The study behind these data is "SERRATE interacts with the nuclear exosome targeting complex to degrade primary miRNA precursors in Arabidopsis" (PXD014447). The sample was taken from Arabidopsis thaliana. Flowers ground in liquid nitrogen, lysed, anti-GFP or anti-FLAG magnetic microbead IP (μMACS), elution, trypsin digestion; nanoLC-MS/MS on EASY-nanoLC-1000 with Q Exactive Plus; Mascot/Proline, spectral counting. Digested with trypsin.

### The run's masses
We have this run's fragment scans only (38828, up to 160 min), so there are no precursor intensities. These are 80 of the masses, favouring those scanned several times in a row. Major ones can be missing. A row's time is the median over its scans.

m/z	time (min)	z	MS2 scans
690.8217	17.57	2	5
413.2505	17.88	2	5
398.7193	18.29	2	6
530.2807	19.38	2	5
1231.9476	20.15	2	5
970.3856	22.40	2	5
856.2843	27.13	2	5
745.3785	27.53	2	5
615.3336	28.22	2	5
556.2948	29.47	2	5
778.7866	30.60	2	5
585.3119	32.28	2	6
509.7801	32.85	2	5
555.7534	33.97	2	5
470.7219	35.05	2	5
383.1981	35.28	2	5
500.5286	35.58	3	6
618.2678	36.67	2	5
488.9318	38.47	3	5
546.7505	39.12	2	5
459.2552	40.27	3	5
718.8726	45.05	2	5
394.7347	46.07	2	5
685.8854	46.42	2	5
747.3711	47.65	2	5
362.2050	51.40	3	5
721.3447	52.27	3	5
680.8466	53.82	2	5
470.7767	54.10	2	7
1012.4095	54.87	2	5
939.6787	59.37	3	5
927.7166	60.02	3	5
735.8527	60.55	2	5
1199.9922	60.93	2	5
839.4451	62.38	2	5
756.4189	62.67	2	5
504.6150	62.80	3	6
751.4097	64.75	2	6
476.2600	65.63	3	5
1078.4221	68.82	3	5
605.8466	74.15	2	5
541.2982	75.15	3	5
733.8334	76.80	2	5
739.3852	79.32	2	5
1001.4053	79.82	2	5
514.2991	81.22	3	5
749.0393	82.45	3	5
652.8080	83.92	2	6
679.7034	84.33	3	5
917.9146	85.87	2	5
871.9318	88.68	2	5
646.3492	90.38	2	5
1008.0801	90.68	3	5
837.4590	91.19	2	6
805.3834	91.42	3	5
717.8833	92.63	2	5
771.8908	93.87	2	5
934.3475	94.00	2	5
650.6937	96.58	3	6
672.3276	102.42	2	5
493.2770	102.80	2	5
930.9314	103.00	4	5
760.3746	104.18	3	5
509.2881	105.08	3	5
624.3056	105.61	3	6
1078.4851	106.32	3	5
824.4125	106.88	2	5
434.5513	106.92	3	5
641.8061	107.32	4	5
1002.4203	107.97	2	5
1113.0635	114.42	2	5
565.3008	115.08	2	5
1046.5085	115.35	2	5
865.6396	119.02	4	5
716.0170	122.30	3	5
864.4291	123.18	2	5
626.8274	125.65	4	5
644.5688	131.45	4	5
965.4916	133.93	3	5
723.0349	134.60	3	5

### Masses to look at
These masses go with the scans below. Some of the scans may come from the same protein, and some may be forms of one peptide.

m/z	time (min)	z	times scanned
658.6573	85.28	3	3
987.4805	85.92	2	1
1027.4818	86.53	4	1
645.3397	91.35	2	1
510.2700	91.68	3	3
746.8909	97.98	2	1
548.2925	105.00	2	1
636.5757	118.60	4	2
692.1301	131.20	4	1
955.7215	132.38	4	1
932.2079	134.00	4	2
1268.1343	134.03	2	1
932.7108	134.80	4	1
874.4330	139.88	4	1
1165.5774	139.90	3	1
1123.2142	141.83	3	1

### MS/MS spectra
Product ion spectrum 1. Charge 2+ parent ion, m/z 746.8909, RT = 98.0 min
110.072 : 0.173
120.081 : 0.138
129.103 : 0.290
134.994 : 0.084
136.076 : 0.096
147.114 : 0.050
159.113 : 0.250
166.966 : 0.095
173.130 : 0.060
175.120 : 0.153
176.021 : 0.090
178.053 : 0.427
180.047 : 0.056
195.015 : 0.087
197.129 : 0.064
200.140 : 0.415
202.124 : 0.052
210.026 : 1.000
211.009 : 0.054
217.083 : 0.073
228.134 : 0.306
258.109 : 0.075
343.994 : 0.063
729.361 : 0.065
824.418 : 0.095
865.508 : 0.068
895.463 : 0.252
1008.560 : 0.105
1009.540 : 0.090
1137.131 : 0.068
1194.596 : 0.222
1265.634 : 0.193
Fragment assignments:
| m/z | ion |
|---|---|
| 175.120 | y1 +R |
| 824.418 | y6 |
| 895.463 | y7 +A |
| 1008.560 | y8 +I |
| 1194.596 | y10 +GE |
| 1265.634 | y11 +A |
| 228.134 | b2 +NL |
| 200.140 | a2 |
| 258.109 | internal AGE |
| 136.076 | imm Y |
Leading candidate: NLAGEIAQEYTKR (prob. 0.99)

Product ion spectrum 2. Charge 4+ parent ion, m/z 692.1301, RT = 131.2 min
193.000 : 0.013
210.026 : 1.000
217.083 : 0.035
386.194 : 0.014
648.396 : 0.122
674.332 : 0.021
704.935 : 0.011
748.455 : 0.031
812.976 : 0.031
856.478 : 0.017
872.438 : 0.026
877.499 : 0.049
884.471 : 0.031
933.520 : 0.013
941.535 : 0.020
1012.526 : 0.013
Fragment assignments:
| m/z | ion |
|---|---|
| 648.396 | y12++ |
| 704.935 | y13++ +I |
| 748.455 | y14++ +S |
| 812.976 | y15++ +E |
| 877.499 | y16++ +E |
| 941.535 | y17++ +Q |
| 674.332 | b6 |
| 386.194 | b7++ +P |
| 884.471 | b8 +I |
| 1012.526 | b9 +Q |
Leading candidate: GFERPSPIQEESIPIALTGRDILAR (prob. 0.90)

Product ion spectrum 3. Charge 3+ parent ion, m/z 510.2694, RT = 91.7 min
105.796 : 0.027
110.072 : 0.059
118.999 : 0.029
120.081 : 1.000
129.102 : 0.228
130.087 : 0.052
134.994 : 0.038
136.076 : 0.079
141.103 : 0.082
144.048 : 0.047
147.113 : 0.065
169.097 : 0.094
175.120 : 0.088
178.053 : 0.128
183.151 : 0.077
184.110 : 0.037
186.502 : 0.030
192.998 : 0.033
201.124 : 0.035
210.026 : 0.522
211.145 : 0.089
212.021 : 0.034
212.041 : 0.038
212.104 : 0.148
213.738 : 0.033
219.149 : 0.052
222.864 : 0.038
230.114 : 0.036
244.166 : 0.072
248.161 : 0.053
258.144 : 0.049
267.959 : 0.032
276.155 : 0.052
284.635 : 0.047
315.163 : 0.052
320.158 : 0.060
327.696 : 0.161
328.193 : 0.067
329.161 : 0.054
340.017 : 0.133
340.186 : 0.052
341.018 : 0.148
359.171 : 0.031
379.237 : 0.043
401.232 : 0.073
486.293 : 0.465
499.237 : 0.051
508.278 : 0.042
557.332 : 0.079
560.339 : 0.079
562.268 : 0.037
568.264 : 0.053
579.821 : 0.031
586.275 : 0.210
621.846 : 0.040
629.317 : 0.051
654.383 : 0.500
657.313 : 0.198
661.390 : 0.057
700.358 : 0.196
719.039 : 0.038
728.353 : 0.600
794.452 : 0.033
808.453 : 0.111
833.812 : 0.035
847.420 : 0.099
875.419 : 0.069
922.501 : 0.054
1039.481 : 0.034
Fragment assignments: no ion series assigned
Leading candidate: unknown

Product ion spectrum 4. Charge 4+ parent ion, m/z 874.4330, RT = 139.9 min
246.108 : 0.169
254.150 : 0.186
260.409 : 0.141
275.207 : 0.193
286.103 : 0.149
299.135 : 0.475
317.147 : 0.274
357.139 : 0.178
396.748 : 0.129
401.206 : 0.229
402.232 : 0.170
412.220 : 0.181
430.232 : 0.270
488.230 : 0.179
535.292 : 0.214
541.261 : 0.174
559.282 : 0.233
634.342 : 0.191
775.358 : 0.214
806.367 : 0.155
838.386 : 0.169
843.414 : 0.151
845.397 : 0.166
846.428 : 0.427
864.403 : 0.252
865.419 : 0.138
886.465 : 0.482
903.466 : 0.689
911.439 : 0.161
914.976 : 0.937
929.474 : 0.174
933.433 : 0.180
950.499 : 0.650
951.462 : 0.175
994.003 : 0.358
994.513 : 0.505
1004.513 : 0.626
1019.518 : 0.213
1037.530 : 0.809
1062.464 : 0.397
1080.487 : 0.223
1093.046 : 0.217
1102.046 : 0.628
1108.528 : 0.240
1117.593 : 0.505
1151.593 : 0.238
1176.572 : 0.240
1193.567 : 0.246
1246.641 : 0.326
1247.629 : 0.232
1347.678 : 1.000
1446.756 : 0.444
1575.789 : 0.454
Fragment assignments:
| m/z | ion |
|---|---|
| 275.207 | y2 +KK |
| 535.292 | y4 +ME |
| 846.428 | y7 +PDV |
| 903.466 | y8 +G |
| 1004.513 | y9 +T |
| 1117.593 | y10 +L |
| 1246.641 | y11 +E |
| 1347.678 | y12 +T |
| 1446.756 | y13 +V |
| 1575.789 | y14 +E |
| 886.465 | y16++ +PV |
| 914.976 | y17++ +G |
| 950.499 | y18++ +A |
| 994.003 | y19++ +S |
| 1037.530 | y20++ +S |
| 1102.046 | y21++ +E |
| 1151.593 | y22++ +V |
| 246.108 | b3 +SAS |
| 317.147 | b4 +A |
| 430.232 | b5 +I |
| 559.282 | b6 +E |
| 864.403 | b9 +SFA |
| 1080.487 | b11 +SE |
| 1193.567 | b12 +L |
| 1093.046 | y21-H2O++ |
| 299.135 | b4-H2O |
| 412.220 | b5-H2O |
| 541.261 | b6-H2O |
| 775.358 | b8-H2O |
| 933.433 | b10-H2O |
| 1062.464 | b11-H2O |
| 254.150 | internal GPV |
| 401.206 | internal SAIE |
| 994.513 | y19++ iso1 |
Leading candidate: SASAIESFASELVESSAGPVEVTELTGPDVMEKK (prob. 0.99)

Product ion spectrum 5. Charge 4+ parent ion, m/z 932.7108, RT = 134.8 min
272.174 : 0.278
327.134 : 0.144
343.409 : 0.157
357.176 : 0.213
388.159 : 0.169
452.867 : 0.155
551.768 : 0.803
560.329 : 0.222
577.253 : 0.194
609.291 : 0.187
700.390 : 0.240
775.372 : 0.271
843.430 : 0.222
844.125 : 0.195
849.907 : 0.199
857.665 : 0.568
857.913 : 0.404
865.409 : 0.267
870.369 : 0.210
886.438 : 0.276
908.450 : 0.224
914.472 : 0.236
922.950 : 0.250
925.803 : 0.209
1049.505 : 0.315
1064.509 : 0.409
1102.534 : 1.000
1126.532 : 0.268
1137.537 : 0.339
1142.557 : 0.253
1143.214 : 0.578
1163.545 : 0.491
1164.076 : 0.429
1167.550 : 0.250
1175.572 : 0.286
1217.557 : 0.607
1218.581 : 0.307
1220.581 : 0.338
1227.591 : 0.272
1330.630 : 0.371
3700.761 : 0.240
Fragment assignments:
| m/z | ion |
|---|---|
| 560.329 | y4 |
| 1102.534 | y9 |
| 551.768 | y9++ |
| 1217.557 | y10 +D |
| 609.291 | y10++ |
| 1330.630 | y11 +I |
| 886.438 | y23+++ |
| 1167.550 | b13 |
Leading candidate: GQIPGGNSNGDAVVEVEKTVQSEVIDPNSEDWKAR at M+3 (prob. 0.55) / anything else (prob. 0.45)

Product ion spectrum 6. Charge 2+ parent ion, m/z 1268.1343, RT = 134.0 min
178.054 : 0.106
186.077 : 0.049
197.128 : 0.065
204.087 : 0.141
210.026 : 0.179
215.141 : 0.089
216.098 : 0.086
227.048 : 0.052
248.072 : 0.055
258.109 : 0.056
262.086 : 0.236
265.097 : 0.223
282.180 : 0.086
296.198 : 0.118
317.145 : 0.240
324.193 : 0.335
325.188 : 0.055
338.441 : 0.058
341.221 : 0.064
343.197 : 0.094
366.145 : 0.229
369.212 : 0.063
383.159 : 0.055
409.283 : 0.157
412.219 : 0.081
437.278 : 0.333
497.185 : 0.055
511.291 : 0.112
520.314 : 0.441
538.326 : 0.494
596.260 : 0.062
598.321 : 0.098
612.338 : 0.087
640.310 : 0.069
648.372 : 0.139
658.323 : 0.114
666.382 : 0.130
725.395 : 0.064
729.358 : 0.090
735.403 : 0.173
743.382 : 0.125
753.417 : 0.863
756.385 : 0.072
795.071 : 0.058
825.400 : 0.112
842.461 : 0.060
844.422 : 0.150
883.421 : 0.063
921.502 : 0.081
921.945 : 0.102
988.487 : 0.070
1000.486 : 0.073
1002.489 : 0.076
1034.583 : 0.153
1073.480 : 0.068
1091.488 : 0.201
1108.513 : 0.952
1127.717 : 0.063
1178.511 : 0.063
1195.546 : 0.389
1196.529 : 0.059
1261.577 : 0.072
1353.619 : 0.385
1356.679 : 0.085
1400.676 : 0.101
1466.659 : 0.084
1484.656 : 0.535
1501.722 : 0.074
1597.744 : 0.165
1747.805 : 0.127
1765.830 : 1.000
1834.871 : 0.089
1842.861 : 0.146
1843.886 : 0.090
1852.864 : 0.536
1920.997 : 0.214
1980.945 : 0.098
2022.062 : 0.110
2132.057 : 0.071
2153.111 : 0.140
Fragment assignments:
| m/z | ion |
|---|---|
| 1108.513 | y10 |
| 1195.546 | y11 +S |
| 1353.619 | y13 +SA |
| 1484.656 | y14 +M |
| 1597.744 | y15 +I |
| 1765.830 | y17 +PA |
| 883.421 | y17++ |
| 1852.864 | y18 +S |
| 341.221 | b3 +QIV |
| 248.072 | y2-H2O |
| 1091.488 | y10-NH3 |
| 1178.511 | y11-NH3 |
| 1466.659 | y14-H2O |
| 1834.871 | y18-H2O |
| 324.193 | b3-NH3 |
| 437.278 | b4-NH3 |
| 538.326 | b5-NH3 |
| 666.382 | b6-NH3 |
| 753.417 | b7-NH3 |
| 921.502 | b9-NH3 |
| 1034.583 | b10-NH3 |
| 197.128 | internal LT-H2O |
| 215.141 | internal LT |
| 216.098 | internal QS |
| 262.086 | internal TC[+57.0215] |
| 282.180 | internal PAI |
| 317.145 | internal TQS |
| 325.188 | internal LTQ-H2O |
| 343.197 | internal LTQ |
| 369.212 | internal SPAI |
Leading candidate: QIVLTQSPAIMSASPGQKVTMTC[+57.0215]S (prob. 0.90)

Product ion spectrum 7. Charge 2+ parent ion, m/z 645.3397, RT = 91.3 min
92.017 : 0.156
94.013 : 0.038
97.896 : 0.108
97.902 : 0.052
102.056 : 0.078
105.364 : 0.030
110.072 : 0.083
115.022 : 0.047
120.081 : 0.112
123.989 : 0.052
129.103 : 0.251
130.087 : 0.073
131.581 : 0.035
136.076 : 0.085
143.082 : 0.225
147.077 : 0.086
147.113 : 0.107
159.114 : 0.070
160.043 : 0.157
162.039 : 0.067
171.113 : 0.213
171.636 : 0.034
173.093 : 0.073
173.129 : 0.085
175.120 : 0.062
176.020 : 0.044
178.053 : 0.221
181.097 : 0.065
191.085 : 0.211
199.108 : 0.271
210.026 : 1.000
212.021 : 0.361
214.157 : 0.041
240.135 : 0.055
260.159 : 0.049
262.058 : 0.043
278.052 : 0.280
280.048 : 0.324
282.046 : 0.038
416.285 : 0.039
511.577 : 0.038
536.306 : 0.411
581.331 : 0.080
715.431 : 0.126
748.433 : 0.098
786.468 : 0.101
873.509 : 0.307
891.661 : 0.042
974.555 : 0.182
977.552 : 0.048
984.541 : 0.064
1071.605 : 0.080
Fragment assignments:
| m/z | ion |
|---|---|
| 147.113 | y1 +K |
| 416.285 | y4 +VVA |
| 715.431 | y7 +ALD |
| 786.468 | y8 +A |
| 873.509 | y9 +S |
| 974.555 | y10 +T |
| 1071.605 | y11 +P |
| 536.306 | y11++ |
| 129.103 | y1-H2O |
| 130.087 | y1-NH3 |
| 191.085 | a2 |
Leading candidate: SMPTSAALDVVAK (prob. 0.99)

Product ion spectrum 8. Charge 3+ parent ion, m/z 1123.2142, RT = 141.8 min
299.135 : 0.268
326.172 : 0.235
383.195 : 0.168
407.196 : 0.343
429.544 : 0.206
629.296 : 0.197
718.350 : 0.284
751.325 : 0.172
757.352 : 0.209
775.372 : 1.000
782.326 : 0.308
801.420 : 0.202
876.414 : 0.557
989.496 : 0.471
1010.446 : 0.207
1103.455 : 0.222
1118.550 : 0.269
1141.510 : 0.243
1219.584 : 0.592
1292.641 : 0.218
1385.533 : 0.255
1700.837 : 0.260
Fragment assignments:
| m/z | ion |
|---|---|
| 407.196 | y3 +MEK |
| 718.350 | y6 +PDV |
| 775.372 | y7 +G |
| 876.414 | y8 +T |
| 989.496 | y9 +L |
| 1118.550 | y10 +E |
| 1219.584 | y11 +T |
| 1700.837 | y16 |
| 1292.641 | b13 |
| 757.352 | y7-H2O |
| 299.135 | b4-H2O |
| 326.172 | internal PVE |
| 383.195 | internal GPVE |
Leading candidate: SASAIESFASELVESSAGPVEVTELTGPDVMEK at M+1 (prob. 0.90)

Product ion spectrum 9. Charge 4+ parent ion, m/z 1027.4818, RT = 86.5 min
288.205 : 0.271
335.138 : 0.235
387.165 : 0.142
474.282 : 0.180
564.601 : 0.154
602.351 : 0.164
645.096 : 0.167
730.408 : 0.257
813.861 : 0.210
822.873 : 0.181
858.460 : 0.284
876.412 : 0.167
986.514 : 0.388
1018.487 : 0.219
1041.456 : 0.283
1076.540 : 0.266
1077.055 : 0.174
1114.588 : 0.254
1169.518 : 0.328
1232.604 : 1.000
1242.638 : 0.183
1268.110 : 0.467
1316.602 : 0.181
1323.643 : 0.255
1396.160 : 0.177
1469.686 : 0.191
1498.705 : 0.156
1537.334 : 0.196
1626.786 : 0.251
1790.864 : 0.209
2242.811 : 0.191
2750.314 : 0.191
Fragment assignments:
| m/z | ion |
|---|---|
| 288.205 | y2 +LR |
| 474.282 | y3 +W |
| 602.351 | y4 +Q |
| 730.408 | y5 +Q |
| 858.460 | y6 +Q |
| 986.514 | y7 +Q |
| 1114.588 | y8 +Q |
| 1242.638 | y9 +Q |
| 1626.786 | y12 +QQQ |
| 1076.540 | y16++ |
| 1232.604 | y19++ +PSQ |
| 1268.110 | y20++ +A |
| 1396.160 | y22++ +QQ |
| 1469.686 | y23++ +F |
| 335.138 | b3 +GNY |
| 1041.456 | b9 |
| 1169.518 | b10 +Q |
| 1316.602 | b11 +F |
| 1323.643 | y21-NH3++ |
| 813.861 | b14-NH3++ |
Leading candidate: GNYAQNHQQQFQQAPSQPHQYQQQQQQQQQWLR (prob. 0.99)

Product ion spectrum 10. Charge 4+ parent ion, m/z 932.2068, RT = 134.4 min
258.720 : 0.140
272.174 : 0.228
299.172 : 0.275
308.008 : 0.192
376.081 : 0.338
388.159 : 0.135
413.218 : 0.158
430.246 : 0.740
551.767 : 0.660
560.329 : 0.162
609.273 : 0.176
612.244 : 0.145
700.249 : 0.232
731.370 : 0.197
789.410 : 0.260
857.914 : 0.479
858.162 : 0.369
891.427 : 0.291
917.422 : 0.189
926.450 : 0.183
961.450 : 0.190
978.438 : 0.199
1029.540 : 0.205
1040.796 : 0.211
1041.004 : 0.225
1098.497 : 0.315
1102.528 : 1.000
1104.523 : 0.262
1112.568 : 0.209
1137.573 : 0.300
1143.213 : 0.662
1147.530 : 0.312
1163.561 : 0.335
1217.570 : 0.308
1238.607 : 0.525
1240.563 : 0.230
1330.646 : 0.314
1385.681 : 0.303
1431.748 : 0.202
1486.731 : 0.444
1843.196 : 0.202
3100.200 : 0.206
Fragment assignments:
| m/z | ion |
|---|---|
| 560.329 | y4 |
| 891.427 | y7 +SED |
| 1102.528 | y9 +PN |
| 551.767 | y9++ |
| 1217.570 | y10 +D |
| 609.273 | y10++ |
| 1330.646 | y11 +I |
| 1143.213 | y32+++ |
| 299.172 | b3 +GQI |
| 1041.004 | b21++ |
Leading candidate: GQIPGGNSN[+0.9840]GDAVVEVEKTVQSEVIDPNSEDWKAR (prob. 0.30) / GQIPGGNSNGDAVVEVEKTVQSEVIDPNSEDWKAR at M+1 (prob. 0.20) / GQIPGGN[+0.9840]SNGDAVVEVEKTVQSEVIDPNSEDWKAR (prob. 0.05) / anything else (prob. 0.45)

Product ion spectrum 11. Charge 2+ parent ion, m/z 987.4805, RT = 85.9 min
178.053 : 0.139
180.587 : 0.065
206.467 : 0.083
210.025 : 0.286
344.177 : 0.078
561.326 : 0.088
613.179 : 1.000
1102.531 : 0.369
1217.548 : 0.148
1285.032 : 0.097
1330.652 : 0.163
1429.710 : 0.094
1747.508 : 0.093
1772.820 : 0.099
Fragment assignments:
| m/z | ion |
|---|---|
| 1102.531 | y9 |
| 1217.548 | y10 +D |
| 1330.652 | y11 +I |
| 1429.710 | y12 +V |
Leading candidate: TVQSEVIDPNSEDWKAR (prob. 0.90)

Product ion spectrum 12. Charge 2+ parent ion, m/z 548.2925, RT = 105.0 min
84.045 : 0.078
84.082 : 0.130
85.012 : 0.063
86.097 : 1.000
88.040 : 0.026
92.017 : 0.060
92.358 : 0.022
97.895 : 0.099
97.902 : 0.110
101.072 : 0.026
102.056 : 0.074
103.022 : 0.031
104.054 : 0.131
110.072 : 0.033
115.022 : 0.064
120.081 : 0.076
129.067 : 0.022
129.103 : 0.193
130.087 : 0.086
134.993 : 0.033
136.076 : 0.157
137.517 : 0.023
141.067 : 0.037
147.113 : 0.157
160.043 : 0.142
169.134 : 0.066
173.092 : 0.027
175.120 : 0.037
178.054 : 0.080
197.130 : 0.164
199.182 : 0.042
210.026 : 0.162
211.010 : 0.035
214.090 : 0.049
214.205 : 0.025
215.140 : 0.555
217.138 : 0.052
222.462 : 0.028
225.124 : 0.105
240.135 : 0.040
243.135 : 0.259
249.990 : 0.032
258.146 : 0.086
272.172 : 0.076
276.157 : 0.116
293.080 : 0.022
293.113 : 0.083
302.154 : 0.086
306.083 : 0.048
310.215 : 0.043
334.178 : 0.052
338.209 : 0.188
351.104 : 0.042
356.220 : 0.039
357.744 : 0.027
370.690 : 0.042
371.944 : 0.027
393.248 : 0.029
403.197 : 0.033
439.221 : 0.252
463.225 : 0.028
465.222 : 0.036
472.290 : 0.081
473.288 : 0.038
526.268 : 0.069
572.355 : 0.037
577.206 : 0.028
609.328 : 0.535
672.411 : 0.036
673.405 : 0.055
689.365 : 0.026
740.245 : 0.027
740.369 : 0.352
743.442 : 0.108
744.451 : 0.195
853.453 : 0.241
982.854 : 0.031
Fragment assignments:
| m/z | ion |
|---|---|
| 147.113 | y1 +K |
| 276.157 | y2 +E |
| 439.221 | y3 +Y |
| 609.328 | y5 +GI |
| 740.369 | y6 +M |
| 370.690 | y6++ |
| 853.453 | y7 +L |
| 243.135 | b2 +EL |
| 356.220 | b3 +L |
| 129.103 | y1-H2O |
| 130.087 | y1-NH3 |
| 258.146 | y2-H2O |
| 225.124 | b2-H2O |
| 338.209 | b3-H2O |
| 526.268 | b5-H2O |
| 102.056 | a1 |
| 215.140 | a2 |
| 293.113 | internal YE |
| 302.154 | internal LMG |
| 334.178 | internal GIY |
| 463.225 | internal GIYE |
| 465.222 | internal MGIY |
| 84.045 | imm E-H2O |
| 84.082 | imm K-NH3 |
| 86.097 | imm L/I |
| 104.054 | imm M |
| 136.076 | imm Y |
Leading candidate: ELLMGIYEK (prob. 0.99)

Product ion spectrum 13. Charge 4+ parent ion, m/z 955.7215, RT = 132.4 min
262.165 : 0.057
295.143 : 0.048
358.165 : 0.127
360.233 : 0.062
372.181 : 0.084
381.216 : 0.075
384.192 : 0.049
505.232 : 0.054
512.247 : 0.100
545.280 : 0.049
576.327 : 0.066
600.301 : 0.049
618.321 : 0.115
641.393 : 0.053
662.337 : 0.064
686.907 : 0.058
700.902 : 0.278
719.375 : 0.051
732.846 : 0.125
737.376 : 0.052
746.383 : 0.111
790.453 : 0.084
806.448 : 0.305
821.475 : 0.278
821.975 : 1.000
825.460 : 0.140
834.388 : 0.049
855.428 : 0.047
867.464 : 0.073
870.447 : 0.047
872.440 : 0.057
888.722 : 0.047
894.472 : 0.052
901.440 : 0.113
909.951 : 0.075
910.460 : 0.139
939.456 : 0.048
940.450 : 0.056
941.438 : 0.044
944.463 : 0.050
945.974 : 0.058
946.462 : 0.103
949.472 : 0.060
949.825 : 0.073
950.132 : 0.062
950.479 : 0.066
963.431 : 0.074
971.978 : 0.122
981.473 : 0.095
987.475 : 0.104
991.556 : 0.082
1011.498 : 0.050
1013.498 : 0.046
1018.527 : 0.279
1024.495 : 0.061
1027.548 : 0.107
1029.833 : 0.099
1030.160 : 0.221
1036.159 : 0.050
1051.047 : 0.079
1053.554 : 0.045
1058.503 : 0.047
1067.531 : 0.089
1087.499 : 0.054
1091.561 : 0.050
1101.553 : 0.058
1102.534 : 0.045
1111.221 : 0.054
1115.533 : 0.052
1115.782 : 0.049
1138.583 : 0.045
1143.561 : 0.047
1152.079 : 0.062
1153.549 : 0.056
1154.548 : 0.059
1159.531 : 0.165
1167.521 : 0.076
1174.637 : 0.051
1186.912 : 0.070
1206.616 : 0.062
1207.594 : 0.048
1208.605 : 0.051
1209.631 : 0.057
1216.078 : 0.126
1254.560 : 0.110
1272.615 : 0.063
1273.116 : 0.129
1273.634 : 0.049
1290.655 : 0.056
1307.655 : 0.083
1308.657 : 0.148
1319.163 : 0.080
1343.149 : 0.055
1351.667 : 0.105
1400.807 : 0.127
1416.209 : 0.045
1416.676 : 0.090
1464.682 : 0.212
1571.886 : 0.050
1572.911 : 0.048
Fragment assignments:
| m/z | ion |
|---|---|
| 381.216 | y3 +YAK |
| 806.448 | y7 |
| 1018.527 | y9 +PD |
| 737.376 | y14++ |
| 971.978 | y18++ |
| 1102.534 | y20++ +C[+57.0215]T |
| 1159.531 | y21++ +N |
| 1216.078 | y22++ +L |
| 1272.615 | y23++ +L |
| 872.440 | y24+++ +A |
| 1351.667 | y25++ +S |
| 901.440 | y25+++ |
| 1416.209 | y26++ +E |
| 944.463 | y26+++ |
| 1029.833 | y29+++ +GAQ |
| 1067.531 | y30+++ +L |
| 1153.549 | y32+++ +EE |
| 360.233 | b3 +IFV |
| 618.321 | b5 +EE |
| 1051.047 | b19++ |
| 1138.583 | y10-NH3 |
| 1308.657 | y13-H2O |
| 1013.498 | y19-H2O++ |
| 1343.149 | y25-NH3++ |
| 600.301 | b5-H2O |
| 358.165 | internal VEE |
| 372.181 | internal EEL |
| 505.232 | internal FVEE |
| 1030.160 | y29+++ iso1 |
| 1273.116 | y23++ iso1 |
Leading candidate: IFVEELGAQESALLNC[+57.0215]TPKEDFGGGHPDPNLTYAK at M+2 (prob. 0.90)

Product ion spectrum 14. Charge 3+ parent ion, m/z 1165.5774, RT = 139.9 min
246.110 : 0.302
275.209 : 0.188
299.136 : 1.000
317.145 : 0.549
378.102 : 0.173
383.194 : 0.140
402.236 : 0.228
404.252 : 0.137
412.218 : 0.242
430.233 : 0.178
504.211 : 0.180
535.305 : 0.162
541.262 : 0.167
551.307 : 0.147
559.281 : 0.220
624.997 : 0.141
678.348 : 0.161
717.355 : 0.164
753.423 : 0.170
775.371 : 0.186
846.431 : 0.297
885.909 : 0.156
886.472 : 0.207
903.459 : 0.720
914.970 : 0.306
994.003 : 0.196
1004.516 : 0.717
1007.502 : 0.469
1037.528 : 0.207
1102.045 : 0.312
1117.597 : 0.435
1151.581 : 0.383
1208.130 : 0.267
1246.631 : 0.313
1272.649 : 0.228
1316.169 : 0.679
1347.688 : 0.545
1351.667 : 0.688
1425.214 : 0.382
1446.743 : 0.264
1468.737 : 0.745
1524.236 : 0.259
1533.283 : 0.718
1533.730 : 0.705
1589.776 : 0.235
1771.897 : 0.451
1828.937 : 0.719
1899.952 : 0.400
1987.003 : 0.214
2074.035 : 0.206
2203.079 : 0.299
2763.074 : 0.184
The same neutral mass as scan 4, at another charge and at about the same time. Shared peaks include that scan's y12, y13, y16++, y17++, y19++, y20++, y21++ and y22++.
Fragment assignments:
| m/z | ion |
|---|---|
| 275.209 | y2 +KK |
| 404.252 | y3 +E |
| 846.431 | y7 |
| 903.459 | y8 +G |
| 1004.516 | y9 +T |
| 1117.597 | y10 +L |
| 1246.631 | y11 +E |
| 1347.688 | y12 +T |
| 1446.743 | y13 +V |
| 1771.897 | y16 +PVE |
| 886.472 | y16++ |
| 1828.937 | y17 +G |
| 914.970 | y17++ |
| 1899.952 | y18 +A |
| 1987.003 | y19 +S |
| 994.003 | y19++ |
| 2074.035 | y20 +S |
| 1037.528 | y20++ |
| 2203.079 | y21 +E |
| 1102.045 | y21++ |
| 1151.581 | y22++ +V |
| 1208.130 | y23++ +L |
| 1272.649 | y24++ +E |
| 1316.169 | y25++ +S |
| 1351.667 | y26++ +A |
| 1425.214 | y27++ +F |
| 1468.737 | y28++ +S |
| 1589.776 | y30++ +IE |
| 246.110 | b3 +SAS |
| 317.145 | b4 +A |
| 430.233 | b5 +I |
| 559.281 | b6 +E |
| 1524.236 | y29-H2O++ |
| 299.136 | b4-H2O |
| 412.218 | b5-H2O |
| 541.262 | b6-H2O |
| 775.371 | b8-H2O |
| 402.236 | a5 |
| 383.194 | internal GPVE |
Leading candidate: SASAIESFASELVESSAGPVEVTELTGPDVMEKK (prob. 0.99)

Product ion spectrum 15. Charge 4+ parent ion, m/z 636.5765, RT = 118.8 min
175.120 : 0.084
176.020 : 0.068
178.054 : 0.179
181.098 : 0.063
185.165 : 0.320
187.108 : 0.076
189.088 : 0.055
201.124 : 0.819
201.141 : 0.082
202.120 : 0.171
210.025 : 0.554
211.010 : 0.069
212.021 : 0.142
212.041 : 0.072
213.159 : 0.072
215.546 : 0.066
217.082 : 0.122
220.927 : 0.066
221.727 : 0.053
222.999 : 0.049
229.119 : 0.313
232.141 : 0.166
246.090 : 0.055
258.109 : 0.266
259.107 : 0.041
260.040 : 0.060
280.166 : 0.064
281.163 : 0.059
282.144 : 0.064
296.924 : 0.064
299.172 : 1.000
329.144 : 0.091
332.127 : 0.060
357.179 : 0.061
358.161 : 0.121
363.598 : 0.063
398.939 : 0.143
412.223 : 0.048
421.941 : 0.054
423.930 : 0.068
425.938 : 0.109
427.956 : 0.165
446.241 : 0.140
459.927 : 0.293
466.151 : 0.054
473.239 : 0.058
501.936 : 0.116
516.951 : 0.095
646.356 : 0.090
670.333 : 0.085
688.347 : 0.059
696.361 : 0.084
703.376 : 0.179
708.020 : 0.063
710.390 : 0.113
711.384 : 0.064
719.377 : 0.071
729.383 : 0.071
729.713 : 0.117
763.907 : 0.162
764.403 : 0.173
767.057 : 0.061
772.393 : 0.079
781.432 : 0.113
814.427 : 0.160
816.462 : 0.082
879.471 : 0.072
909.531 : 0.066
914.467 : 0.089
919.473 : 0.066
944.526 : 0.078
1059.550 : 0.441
Fragment assignments:
| m/z | ion |
|---|---|
| 175.120 | y1 +R |
| 232.141 | y2 +G |
| 710.390 | y6 |
| 781.432 | y7 +A |
| 909.531 | y8 +K |
| 763.907 | y13++ |
| 814.427 | y14++ +T |
| 696.361 | y18+++ |
| 729.383 | y19+++ +V |
| 772.393 | y20+++ +E |
| 229.119 | b2 +DI |
| 358.161 | b3 +E |
| 764.403 | y7-NH3 |
| 201.124 | a2 |
| 332.127 | internal MEA |
| 729.713 | y19+++ iso1 |
Leading candidate: DIEVMEAKTPEDIYKAHLLDGR (prob. 0.90)

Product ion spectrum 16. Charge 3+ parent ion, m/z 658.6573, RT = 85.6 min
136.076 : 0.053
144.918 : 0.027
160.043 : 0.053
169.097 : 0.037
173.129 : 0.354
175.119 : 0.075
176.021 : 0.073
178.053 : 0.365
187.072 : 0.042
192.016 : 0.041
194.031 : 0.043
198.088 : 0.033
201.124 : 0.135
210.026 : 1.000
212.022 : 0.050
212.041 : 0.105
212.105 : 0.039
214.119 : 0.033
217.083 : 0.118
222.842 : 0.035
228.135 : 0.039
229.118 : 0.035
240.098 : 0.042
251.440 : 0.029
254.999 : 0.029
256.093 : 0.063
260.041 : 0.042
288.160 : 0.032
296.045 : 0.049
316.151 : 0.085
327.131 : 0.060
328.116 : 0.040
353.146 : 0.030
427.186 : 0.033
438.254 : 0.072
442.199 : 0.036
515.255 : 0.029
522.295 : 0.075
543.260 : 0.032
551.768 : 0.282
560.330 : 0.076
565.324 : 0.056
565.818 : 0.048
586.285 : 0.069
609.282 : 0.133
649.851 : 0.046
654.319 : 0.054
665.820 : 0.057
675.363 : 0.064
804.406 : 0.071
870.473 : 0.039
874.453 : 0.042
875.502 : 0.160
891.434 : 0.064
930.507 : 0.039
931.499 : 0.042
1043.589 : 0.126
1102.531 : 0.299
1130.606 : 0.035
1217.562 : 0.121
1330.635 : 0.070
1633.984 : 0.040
Same neutral mass as scan 11, in a different charge state and at about the same time. The peaks in common include scan 11's y9, y10 and y11.
Fragment assignments:
| m/z | ion |
|---|---|
| 175.119 | y1 +R |
| 560.330 | y4 +WKA |
| 675.363 | y5 +D |
| 804.406 | y6 +E |
| 891.434 | y7 +S |
| 1102.531 | y9 +PN |
| 551.768 | y9++ |
| 1217.562 | y10 +D |
| 609.282 | y10++ |
| 1330.635 | y11 +I |
| 665.820 | y11++ |
| 201.124 | b2 +TV |
| 543.260 | y9-NH3++ |
| 173.129 | a2 |
| 316.151 | internal SEV |
| 327.131 | internal DPN |
Leading candidate: TVQSEVIDPNSEDWKAR (prob. 0.99)

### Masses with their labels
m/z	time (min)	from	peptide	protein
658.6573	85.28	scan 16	TVQSEVIDPNSEDWKAR	RH8
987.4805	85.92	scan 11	TVQSEVIDPNSEDWKAR	RH8
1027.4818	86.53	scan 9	GNYAQNHQQQFQQAPSQPHQYQQQQQQQQQWLR	RH8
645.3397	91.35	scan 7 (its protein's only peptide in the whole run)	SMPTSAALDVVAK	At1g23190 (or a close relative) (rests on one peptide)
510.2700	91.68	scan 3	not assigned	-
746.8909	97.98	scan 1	NLAGEIAQEYTKR	RPN1A
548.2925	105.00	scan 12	ELLMGIYEK	RH8
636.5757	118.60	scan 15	DIEVMEAKTPEDIYKAHLLDGR	RPN1A (or a close relative)
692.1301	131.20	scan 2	GFERPSPIQEESIPIALTGRDILAR	RH8
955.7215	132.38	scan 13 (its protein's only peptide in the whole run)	IFVEELGAQESALLNC[+57.0215]TPKEDFGGGHPDPNLTYAK at M+2	At1g23190 (rests on one peptide)
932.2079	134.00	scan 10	GQIPGGNSN[+0.9840]GDAVVEVEKTVQSEVIDPNSEDWKAR (only a guess)	RH8, if the peptide is right
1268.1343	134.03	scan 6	QIVLTQSPAIMSASPGQKVTMTC[+57.0215]S	-
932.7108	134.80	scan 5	GQIPGGNSNGDAVVEVEKTVQSEVIDPNSEDWKAR at M+3 (uncertain)	RH8, if the peptide is right
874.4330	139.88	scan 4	SASAIESFASELVESSAGPVEVTELTGPDVMEKK	PDIL2-3
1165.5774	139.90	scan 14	SASAIESFASELVESSAGPVEVTELTGPDVMEKK	PDIL2-3
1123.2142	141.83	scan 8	SASAIESFASELVESSAGPVEVTELTGPDVMEK at M+1	PDIL2-3

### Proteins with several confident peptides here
- Scans 1 and 15: 2 peptides of 26S proteasome non-ATPase regulatory subunit 2 homolog A (RPN1A, Q9SIV2). These scans cover residues 157-169 and 335-356 of its 891 residues. 1 of the peptides could also come from a close relative.
- Scans 2, 9, 11, 12 and 16: 4 peptides of DEAD-box ATP-dependent RNA helicase 8 (RH8, Q8RXK6). These scans cover residues 42-74, 94-110 and 141-174 of its 505 residues. Scans 5 and 10 may belong here too.
- Scans 4, 8 and 14: 2 peptides of Protein disulfide-isomerase 2-3 (PDIL2-3, O48773). These scans cover residues 256-289 of its 440 residues.
- Scans 7 and 13: 2 peptides of Probable phosphoglucomutase, cytoplasmic 1 (At1g23190, O49299). These scans cover residues 240-274 and 344-356 of its 583 residues. 1 of the peptides could also come from a close relative.